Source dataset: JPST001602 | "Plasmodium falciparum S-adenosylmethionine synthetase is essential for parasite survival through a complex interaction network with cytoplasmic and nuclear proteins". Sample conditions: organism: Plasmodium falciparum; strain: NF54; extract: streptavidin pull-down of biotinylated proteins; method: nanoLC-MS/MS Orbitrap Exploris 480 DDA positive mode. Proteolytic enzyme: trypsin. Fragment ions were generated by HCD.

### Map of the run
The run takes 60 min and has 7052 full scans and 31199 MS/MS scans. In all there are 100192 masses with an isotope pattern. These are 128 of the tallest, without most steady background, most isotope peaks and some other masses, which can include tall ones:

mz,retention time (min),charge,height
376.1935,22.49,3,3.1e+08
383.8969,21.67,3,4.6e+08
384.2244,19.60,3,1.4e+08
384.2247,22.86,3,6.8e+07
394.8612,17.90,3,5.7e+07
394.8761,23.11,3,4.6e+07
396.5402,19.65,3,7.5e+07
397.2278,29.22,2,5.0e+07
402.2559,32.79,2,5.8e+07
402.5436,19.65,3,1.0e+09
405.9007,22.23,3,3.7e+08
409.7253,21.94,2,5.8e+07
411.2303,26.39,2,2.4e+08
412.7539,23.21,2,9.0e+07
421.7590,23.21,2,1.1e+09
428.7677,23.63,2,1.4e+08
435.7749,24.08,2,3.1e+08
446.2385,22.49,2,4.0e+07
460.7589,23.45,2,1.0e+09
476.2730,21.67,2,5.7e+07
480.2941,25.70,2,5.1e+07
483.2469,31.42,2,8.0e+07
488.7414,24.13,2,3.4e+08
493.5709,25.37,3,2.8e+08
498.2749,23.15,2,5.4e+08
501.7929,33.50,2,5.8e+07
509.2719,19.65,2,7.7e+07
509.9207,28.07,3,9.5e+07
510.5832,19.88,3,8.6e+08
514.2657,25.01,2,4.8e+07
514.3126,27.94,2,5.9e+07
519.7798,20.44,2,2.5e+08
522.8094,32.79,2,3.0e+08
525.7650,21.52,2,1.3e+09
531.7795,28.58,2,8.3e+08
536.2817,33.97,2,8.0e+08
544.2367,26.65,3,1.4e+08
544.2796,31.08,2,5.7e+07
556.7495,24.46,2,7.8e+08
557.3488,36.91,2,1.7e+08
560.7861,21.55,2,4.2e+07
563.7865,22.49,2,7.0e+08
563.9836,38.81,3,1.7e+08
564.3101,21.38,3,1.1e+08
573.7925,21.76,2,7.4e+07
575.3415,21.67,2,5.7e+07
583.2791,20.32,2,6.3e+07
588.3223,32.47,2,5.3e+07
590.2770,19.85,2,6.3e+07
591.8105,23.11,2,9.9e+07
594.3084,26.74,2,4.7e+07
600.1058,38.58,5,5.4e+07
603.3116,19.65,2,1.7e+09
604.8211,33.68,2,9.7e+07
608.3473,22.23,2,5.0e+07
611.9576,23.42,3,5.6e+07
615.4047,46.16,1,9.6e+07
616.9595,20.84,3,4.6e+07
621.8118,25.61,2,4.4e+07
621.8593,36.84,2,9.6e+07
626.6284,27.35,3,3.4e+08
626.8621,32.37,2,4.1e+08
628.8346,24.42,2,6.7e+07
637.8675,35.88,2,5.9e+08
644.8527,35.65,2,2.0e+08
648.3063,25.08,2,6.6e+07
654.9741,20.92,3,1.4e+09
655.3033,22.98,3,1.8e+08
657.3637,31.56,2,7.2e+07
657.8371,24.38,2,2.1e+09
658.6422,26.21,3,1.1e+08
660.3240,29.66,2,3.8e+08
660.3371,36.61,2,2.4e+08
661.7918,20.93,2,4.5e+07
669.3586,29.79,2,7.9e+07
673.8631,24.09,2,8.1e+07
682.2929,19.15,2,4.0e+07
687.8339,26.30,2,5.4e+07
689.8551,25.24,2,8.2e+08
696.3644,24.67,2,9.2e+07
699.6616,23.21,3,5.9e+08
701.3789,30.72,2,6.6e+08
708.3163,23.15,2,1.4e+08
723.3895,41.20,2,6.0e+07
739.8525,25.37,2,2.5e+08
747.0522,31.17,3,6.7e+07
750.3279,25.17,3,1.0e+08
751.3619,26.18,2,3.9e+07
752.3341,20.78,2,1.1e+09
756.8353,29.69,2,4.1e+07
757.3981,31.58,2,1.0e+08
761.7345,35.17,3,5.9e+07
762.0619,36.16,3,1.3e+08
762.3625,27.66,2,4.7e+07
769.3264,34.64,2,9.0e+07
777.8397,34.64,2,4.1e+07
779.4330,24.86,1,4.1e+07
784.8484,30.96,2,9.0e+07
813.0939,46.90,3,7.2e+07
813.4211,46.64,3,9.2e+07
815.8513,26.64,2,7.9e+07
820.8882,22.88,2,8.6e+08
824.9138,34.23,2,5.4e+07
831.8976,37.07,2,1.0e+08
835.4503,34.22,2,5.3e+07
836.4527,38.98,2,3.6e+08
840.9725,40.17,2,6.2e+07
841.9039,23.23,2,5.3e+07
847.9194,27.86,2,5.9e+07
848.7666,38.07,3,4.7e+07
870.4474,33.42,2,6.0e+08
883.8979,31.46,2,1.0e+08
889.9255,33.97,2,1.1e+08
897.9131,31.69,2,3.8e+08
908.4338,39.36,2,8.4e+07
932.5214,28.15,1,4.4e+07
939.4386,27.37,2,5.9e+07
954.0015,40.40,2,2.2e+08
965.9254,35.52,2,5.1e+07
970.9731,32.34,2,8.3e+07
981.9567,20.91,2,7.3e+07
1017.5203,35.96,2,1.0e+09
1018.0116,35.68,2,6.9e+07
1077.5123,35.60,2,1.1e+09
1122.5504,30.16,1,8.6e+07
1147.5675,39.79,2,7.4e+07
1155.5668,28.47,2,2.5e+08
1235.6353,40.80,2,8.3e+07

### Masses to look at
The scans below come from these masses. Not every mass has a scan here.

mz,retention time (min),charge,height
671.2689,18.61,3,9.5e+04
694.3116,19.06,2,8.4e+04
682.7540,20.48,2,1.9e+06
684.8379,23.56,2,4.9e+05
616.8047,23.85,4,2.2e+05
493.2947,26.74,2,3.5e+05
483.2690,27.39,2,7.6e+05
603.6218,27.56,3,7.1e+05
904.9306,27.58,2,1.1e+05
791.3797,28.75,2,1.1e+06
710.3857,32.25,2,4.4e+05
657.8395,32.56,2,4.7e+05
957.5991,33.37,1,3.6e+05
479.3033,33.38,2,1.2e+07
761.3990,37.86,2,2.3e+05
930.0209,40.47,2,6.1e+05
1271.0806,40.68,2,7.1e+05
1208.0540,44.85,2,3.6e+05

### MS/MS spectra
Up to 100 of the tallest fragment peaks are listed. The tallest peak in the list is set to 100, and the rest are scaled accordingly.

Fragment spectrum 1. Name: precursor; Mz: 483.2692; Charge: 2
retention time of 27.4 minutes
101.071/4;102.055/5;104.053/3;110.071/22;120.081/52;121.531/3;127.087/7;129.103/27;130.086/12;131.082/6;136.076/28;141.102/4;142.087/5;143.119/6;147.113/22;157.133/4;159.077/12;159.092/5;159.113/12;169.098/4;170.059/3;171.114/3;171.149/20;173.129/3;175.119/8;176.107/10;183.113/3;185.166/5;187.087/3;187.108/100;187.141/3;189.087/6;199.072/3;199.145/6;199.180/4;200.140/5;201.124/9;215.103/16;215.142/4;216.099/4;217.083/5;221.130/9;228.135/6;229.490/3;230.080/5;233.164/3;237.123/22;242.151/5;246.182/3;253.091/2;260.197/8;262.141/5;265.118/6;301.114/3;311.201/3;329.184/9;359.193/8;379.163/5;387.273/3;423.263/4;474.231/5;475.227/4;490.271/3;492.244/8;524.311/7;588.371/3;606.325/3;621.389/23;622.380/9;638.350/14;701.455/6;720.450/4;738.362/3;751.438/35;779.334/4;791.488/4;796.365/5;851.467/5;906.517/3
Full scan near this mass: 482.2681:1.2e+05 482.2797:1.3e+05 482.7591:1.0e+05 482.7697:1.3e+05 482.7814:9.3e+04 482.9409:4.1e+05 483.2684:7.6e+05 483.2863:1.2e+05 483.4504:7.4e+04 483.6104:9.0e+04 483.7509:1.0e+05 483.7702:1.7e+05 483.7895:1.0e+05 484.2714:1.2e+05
Matches: {"DVLNTYIK": "99%"}
Annotation: {"y1-H2O": 129.103, "y1-NH3": 130.086, "Imm-Y": 136.076, "y1": 147.113, "a2": 187.108, "b2": 215.103, "y2": 260.197, "internal-LNT": 329.184, "internal-NTY": 379.163, "y3": 423.263, "internal-LNTY": 492.244, "y4": 524.311, "y5": 638.350, "y6": 751.438}

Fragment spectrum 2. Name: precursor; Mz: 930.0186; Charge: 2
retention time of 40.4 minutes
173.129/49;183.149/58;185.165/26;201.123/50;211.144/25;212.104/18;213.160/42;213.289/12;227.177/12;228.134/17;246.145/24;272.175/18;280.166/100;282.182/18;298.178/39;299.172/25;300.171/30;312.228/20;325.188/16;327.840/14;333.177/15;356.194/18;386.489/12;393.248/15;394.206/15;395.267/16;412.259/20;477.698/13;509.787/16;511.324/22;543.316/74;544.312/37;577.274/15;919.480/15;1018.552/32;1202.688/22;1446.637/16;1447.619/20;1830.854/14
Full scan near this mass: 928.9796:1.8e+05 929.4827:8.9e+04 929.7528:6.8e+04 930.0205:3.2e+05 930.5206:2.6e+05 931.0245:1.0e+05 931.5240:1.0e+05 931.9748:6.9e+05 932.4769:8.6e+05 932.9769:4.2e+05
Matches: {"VLVQASYSIGIANPISLN": "90%"}
Annotation: {"a2": 185.165, "b2": 213.160, "y2-H2O": 228.134, "y2": 246.145, "internal-PIS-H2O": 280.166, "internal-PIS": 298.178, "internal-VQA": 299.172, "b3": 312.228, "internal-NPI": 325.188, "y3": 333.177, "internal-GIAN": 356.194, "internal-LVQA": 412.259, "b5": 511.324, "y5": 543.316, "b10": 1018.552, "b12": 1202.688}

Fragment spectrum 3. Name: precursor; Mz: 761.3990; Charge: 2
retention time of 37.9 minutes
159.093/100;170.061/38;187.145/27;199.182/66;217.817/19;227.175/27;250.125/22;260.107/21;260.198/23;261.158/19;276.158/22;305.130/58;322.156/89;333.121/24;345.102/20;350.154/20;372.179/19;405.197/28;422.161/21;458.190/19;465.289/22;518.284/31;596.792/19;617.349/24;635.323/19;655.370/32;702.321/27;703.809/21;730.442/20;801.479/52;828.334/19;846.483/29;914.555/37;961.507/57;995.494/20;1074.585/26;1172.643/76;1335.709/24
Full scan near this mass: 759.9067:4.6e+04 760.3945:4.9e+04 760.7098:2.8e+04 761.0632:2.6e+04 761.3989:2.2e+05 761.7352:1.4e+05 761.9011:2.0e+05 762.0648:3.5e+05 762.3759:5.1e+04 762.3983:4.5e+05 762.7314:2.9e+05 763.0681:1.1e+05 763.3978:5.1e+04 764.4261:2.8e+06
Matches: {"WYEEIAIVIEEK": "99%"}
Annotation: {"Imm-W": 159.093, "y2": 276.158, "a2": 322.156, "b2": 350.154, "internal-EEI": 372.179, "y3": 405.197, "y4": 518.284, "y5": 617.349, "y6": 730.442, "y7": 801.479, "y8": 914.555, "y10": 1172.643, "y11": 1335.709}

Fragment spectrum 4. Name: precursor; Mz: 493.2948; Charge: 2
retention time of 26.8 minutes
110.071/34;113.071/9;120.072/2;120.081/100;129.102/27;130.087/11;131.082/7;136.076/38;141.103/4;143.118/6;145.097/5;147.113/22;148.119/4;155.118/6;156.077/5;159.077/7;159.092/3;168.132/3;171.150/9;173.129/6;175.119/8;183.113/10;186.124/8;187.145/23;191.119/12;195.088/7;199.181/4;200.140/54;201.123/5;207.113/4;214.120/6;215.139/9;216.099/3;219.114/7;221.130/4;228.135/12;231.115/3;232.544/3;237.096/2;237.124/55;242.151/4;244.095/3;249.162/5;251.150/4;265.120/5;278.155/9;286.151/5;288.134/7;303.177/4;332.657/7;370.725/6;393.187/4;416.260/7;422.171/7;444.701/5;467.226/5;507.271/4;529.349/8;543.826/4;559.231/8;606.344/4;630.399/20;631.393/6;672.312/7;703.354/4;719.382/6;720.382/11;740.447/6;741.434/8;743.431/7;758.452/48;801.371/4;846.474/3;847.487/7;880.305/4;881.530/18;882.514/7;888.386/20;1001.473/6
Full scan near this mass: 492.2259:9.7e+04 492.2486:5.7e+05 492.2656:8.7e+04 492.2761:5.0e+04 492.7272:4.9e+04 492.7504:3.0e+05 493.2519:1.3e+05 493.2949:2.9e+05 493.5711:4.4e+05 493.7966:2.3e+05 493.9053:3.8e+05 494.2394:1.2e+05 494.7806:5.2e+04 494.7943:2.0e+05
Matches: {"NIQTLLQR": "99%"}
Annotation: {"y1": 175.119, "a2": 200.140, "b2": 228.135, "y2-NH3": 286.151, "y2": 303.177, "y6-H2O++": 370.725, "y3": 416.260, "y4": 529.349, "y5": 630.399, "y6-H2O": 740.447, "y6-NH3": 741.434, "y6": 758.452}
Looks chimeric with: GTFATLSELHC[Carbamidomethyl]DK, 3+, precursor 493.57. Ions: y1 147.113, b2 159.077, y3 422.171, y4 559.231, y5 672.312, y7 888.386, y8 1001.473

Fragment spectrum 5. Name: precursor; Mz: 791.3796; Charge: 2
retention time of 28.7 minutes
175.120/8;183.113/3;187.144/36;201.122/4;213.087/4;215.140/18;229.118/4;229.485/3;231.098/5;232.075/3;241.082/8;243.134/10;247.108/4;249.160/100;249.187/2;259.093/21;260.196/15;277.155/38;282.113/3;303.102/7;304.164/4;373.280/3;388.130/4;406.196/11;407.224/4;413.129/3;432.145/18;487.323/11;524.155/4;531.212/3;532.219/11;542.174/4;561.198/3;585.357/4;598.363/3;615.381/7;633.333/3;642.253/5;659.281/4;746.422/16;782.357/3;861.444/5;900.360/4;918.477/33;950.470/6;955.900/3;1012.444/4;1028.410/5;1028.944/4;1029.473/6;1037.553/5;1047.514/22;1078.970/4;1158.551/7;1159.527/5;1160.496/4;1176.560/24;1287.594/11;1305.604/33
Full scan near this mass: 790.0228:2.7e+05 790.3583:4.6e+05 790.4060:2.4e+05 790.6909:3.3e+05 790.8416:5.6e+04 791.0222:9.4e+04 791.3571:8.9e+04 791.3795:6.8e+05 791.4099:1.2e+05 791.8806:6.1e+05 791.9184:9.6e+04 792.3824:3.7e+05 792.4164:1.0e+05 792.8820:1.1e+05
Matches: {"YLEEEGDMQNIIK": "99%"}
Annotation: {"internal-LE-CO": 215.140, "internal-EE-CO": 231.098, "internal-EE-H2O": 241.082, "internal-LE": 243.134, "a2": 249.160, "internal-EE": 259.093, "y2": 260.196, "b2": 277.155, "y3": 373.280, "b3": 406.196, "y4": 487.323, "y5-NH3": 598.363, "y5": 615.381, "y6": 746.422, "y7": 861.444, "y8": 918.477, "y9": 1047.514, "y10-H2O": 1158.551, "y10-NH3": 1159.527, "y10": 1176.560, "y11-H2O": 1287.594, "y11": 1305.604}

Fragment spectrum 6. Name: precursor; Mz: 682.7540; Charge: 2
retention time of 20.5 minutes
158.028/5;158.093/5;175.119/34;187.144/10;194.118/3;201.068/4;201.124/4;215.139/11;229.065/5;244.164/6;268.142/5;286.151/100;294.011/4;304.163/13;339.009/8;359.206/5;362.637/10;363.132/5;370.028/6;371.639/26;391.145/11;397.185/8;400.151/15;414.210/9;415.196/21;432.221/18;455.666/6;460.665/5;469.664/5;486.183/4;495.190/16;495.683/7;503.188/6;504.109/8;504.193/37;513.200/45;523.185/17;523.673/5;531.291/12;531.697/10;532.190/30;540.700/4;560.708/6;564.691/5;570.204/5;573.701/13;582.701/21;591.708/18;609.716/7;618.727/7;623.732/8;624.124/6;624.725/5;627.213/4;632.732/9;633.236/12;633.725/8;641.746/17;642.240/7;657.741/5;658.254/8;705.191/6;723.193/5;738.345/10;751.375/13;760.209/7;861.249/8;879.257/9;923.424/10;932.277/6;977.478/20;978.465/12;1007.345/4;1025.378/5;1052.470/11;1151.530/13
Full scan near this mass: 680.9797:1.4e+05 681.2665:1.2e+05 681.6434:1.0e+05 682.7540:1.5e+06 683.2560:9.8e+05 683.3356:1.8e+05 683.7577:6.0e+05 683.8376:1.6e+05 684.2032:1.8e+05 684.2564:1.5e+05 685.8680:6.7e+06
Matches: no reliable match

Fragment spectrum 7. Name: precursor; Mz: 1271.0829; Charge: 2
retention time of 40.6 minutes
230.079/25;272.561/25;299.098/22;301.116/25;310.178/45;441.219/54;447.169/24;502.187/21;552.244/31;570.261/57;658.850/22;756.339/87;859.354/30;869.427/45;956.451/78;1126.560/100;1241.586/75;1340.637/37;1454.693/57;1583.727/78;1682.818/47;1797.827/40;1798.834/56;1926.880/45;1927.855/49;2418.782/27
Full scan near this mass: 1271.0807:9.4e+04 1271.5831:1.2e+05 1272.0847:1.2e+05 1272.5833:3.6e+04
Matches: {"ANDNSLEDVENVDGLSLWEMYK": "99%"}
Annotation: {"internal-ND": 230.079, "b3": 301.116, "y2": 310.178, "y3": 441.219, "internal-WEM": 447.169, "b5": 502.187, "y4-H2O": 552.244, "y4": 570.261, "y5": 756.339, "b8": 859.354, "y6": 869.427, "y7": 956.451, "y9": 1126.560, "y10": 1241.586, "y11": 1340.637, "y12": 1454.693, "y13": 1583.727, "y14": 1682.818, "y15": 1797.827, "y15 isotope": 1798.834, "y16": 1926.880}

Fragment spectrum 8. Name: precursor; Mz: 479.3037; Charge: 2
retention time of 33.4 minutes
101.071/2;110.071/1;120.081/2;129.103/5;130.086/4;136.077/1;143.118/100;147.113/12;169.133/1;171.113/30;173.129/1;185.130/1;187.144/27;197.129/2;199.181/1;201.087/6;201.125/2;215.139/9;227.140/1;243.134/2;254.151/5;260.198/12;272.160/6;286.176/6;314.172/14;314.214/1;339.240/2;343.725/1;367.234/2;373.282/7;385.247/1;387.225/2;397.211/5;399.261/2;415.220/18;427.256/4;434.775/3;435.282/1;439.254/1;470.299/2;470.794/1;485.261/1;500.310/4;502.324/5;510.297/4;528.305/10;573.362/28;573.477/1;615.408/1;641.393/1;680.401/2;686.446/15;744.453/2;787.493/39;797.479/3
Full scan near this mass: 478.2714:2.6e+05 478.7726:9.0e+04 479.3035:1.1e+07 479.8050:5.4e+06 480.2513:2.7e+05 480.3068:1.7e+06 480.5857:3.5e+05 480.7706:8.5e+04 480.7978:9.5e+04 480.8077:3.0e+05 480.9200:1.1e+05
Matches: {"AVTLAEIIK": "99%"}
Annotation: {"y1-H2O": 129.103, "y1-NH3": 130.086, "a2": 143.118, "y1": 147.113, "b2": 171.113, "internal-VT-CO": 173.129, "internal-LA": 185.130, "internal-TL-CO": 187.144, "internal-TL-H2O": 197.129, "internal-AE": 201.087, "internal-VT": 201.125, "internal-TL": 215.139, "internal-EI": 243.134, "b3-H2O": 254.151, "y2": 260.198, "b3": 272.160, "internal-TLA": 286.176, "internal-LAE": 314.172, "y6++": 343.725, "b4-H2O": 367.234, "y3": 373.282, "b4": 385.247, "internal-TLAE": 415.220, "internal-LAEI": 427.256, "y8-H2O++": 434.775, "p-H2O++": 470.299, "p-NH3++": 470.794, "y4": 502.324, "y5": 573.362, "b7-H2O": 680.401, "y6": 686.446, "y7": 787.493}

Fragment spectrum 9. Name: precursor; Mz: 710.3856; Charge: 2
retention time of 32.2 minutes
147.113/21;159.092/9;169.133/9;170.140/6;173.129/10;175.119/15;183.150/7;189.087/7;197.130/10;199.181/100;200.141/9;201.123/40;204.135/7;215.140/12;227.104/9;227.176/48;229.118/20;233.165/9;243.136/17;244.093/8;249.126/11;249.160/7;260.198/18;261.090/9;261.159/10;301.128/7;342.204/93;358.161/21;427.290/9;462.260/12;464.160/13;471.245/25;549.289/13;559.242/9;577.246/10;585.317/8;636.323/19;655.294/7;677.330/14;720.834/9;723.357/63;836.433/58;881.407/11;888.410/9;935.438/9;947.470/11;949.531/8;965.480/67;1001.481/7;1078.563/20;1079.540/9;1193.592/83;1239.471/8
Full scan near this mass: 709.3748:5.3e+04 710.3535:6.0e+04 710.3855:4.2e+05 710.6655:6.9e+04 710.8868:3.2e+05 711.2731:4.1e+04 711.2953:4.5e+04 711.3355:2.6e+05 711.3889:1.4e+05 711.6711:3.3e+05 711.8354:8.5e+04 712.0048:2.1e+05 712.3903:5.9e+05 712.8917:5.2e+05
Matches: {"LLDIELSSSSDIK": "99%"}
Annotation: {"y1": 147.113, "internal-LS-CO": 173.129, "a2": 199.181, "internal-LS": 201.123, "internal-IE-CO": 215.140, "b2": 227.176, "internal-LD": 229.118, "internal-IE": 243.136, "y2": 260.198, "b3": 342.204, "internal-DIE": 358.161, "y4": 462.260, "internal-LDIE": 471.245, "y5": 549.289, "y6": 636.323, "y7": 723.357, "y8": 836.433, "y9-H2O": 947.470, "y9": 965.480, "y10": 1078.563, "y11": 1193.592}

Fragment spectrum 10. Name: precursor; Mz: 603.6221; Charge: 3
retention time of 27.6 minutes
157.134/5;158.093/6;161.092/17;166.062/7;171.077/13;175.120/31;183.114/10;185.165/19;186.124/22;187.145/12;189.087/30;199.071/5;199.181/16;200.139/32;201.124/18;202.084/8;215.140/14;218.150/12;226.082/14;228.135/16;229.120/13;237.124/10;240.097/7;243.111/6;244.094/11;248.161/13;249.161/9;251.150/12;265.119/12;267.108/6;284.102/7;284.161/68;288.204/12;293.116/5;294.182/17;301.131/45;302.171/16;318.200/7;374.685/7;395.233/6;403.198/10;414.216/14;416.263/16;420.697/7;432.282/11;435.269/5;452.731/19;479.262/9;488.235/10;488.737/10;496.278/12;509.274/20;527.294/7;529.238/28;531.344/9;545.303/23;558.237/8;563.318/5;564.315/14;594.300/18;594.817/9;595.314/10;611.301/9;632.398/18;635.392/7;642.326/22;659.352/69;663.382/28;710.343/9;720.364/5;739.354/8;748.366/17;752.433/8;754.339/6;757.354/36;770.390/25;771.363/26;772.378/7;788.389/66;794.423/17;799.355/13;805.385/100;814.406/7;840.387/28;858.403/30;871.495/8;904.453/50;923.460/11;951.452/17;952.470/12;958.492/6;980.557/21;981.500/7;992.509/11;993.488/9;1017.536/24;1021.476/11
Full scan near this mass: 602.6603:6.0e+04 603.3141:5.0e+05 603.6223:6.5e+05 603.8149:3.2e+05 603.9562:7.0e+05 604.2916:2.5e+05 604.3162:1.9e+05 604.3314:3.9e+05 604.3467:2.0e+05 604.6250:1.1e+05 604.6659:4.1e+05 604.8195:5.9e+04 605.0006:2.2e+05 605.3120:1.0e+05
Matches: {"YHLDLDTYENEQIR": "99%"}
Annotation: {"y1-NH3": 158.093, "y1": 175.120, "b4++": 265.119, "y2": 288.204, "b2": 301.131, "b3": 414.216, "y3": 416.263, "b7-H2O++": 420.697, "internal-HLDL": 479.262, "y4-H2O": 527.294, "b4": 529.238, "y4": 545.303, "b5": 642.326, "y5": 659.352, "b6-H2O": 739.354, "b6": 757.354, "y6-H2O": 770.390, "y6-NH3": 771.363, "y6": 788.389, "b7-H2O": 840.387, "b7": 858.403, "y7": 951.452, "b8": 1021.476}
Looks chimeric with: STLVGHDTFTK, 2+, precursor 603.31. Ions: b2 189.087, y2 248.161, b3 302.171, y3 395.233, y4 496.278, y5 611.301, y6 748.366, y7 805.385, y8 904.453, y9 1017.536

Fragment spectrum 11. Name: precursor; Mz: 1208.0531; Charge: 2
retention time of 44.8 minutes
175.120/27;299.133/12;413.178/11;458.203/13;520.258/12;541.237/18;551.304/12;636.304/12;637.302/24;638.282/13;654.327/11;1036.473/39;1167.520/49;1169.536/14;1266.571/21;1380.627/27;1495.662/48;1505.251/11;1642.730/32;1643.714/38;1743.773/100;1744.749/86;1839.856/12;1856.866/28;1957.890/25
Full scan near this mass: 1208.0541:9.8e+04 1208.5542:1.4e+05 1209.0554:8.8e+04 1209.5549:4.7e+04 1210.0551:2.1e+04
Matches: {"GANNTTITFDNVMSSVENMVDR": "99%"}
Annotation: {"y1": 175.120, "b5": 458.203, "y4": 520.258, "b6-H2O": 541.237, "b7-H2O": 654.327, "y9": 1036.473, "y10": 1167.520, "y11": 1266.571, "y12": 1380.627, "y13": 1495.662, "y14": 1642.730, "y15": 1743.773, "y16-NH3": 1839.856, "y16": 1856.866, "y17": 1957.890}

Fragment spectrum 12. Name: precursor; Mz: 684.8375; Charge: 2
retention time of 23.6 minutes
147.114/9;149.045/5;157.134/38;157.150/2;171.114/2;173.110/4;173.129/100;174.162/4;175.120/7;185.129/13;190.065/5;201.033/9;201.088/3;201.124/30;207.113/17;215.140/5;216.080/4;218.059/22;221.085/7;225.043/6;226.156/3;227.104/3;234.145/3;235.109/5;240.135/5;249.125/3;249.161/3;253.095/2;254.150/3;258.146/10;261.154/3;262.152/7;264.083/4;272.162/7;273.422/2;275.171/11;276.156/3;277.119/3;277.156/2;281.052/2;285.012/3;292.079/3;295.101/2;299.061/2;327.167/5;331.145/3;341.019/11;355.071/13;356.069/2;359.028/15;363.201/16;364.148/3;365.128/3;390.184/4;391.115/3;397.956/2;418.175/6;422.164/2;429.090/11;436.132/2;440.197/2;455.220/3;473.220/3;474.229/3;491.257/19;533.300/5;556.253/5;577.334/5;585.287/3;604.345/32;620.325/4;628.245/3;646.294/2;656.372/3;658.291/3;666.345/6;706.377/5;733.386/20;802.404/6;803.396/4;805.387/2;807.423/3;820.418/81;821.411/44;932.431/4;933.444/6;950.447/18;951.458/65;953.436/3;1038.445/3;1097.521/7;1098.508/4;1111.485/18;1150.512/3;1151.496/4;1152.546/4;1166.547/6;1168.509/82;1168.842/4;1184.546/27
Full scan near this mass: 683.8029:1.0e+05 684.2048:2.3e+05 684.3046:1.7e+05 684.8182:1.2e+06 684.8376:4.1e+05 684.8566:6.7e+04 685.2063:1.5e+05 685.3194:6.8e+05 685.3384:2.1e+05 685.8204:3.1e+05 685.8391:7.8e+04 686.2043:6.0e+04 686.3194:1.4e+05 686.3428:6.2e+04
Matches: {"AISFESNSGSLEK": "99%"}
Annotation: {"y1": 147.114, "a2": 157.134, "b2": 185.129, "b3-H2O": 254.150, "y2-H2O": 258.146, "b3": 272.162, "y2": 276.156, "y5": 533.300, "y6": 620.325, "y8-H2O": 803.396, "y8": 821.411, "y9-H2O": 932.431, "y9": 950.447, "y10": 1097.521, "y11-H2O": 1166.547, "y11": 1184.546}

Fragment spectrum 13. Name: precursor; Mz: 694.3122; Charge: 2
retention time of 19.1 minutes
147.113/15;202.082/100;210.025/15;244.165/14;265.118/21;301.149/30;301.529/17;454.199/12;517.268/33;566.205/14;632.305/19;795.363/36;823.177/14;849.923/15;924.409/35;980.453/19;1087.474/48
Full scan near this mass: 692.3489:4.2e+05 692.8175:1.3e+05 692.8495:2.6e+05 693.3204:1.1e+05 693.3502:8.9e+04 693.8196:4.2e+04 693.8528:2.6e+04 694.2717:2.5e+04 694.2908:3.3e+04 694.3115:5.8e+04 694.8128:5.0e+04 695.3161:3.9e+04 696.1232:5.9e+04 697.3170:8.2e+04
Matches: {"SNVYEYN[Deamidated]NVER": "90%", "SNVYEYNN[Deamidated]VER": "10%"}
The doubt is over which residue is modified.
Annotation, assuming the first: {"b2": 202.082, "b3": 301.149, "y7-NH3++": 454.199, "y4": 517.268, "y5": 632.305, "y6": 795.363, "y7": 924.409, "y8": 1087.474}

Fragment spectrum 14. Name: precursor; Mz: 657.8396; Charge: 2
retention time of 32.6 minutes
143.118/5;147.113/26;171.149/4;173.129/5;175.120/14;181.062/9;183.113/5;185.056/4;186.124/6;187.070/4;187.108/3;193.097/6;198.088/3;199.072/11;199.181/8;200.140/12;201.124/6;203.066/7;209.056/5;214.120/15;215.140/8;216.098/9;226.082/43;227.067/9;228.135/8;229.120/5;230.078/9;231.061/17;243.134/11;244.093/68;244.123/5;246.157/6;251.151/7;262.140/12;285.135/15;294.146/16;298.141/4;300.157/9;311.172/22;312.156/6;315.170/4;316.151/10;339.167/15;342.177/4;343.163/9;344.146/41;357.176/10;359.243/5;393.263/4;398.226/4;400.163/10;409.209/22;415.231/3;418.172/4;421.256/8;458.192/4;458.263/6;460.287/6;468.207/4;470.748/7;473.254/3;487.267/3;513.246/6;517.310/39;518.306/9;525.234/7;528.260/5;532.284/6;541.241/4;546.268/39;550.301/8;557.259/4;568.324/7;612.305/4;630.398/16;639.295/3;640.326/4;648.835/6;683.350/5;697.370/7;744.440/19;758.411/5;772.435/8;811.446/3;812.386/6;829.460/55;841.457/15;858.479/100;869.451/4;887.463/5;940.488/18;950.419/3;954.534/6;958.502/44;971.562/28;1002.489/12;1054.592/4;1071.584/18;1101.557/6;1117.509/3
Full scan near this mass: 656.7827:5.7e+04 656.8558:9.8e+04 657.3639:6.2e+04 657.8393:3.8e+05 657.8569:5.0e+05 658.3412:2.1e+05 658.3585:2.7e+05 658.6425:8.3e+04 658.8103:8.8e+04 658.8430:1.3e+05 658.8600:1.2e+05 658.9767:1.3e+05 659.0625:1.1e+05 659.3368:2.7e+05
Matches: unknown

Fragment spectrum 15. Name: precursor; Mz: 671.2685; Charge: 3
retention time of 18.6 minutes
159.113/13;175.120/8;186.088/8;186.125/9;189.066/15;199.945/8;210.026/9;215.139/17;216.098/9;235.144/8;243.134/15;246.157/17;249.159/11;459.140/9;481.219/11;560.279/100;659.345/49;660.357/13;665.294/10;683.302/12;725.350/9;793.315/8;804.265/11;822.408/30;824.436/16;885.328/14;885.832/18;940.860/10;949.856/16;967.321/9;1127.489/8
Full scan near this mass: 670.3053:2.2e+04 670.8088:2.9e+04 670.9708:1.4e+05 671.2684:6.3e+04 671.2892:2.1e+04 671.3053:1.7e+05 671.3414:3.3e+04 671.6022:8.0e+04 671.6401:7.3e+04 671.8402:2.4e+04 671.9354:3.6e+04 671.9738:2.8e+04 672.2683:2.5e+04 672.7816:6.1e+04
Matches: none found

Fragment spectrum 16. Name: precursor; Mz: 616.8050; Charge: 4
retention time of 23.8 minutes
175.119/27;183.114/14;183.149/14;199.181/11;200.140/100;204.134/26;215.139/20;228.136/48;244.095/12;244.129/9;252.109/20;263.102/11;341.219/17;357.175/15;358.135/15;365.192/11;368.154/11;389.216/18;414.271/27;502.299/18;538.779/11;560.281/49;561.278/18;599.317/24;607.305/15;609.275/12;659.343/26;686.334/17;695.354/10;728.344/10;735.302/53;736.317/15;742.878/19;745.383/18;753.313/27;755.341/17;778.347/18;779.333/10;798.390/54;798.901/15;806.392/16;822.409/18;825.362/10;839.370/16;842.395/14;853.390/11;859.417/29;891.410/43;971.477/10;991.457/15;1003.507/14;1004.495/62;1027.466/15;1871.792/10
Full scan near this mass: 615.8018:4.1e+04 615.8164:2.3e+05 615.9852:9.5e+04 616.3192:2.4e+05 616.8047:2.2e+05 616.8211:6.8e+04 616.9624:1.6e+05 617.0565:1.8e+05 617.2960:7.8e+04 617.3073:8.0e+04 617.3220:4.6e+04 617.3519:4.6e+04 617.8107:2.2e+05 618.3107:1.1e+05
Matches: unassigned

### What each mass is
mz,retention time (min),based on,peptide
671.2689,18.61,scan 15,unlabelled
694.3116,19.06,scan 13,SNVYEYN[Deamidated]NVER (site uncertain)
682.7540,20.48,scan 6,unlabelled
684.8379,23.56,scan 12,AISFESNSGSLEK
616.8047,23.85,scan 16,unlabelled
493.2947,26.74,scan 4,NIQTLLQR
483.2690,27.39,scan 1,DVLNTYIK
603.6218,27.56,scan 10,YHLDLDTYENEQIR
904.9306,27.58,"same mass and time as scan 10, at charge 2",YHLDLDTYENEQIR
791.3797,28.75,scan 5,YLEEEGDMQNIIK
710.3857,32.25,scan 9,LLDIELSSSSDIK
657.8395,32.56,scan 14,unlabelled
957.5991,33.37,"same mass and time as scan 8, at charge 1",AVTLAEIIK
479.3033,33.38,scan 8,AVTLAEIIK
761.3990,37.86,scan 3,WYEEIAIVIEEK
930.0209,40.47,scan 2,VLVQASYSIGIANPISLN
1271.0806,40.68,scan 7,ANDNSLEDVENVDGLSLWEMYK
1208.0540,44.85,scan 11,GANNTTITFDNVMSSVENMVDR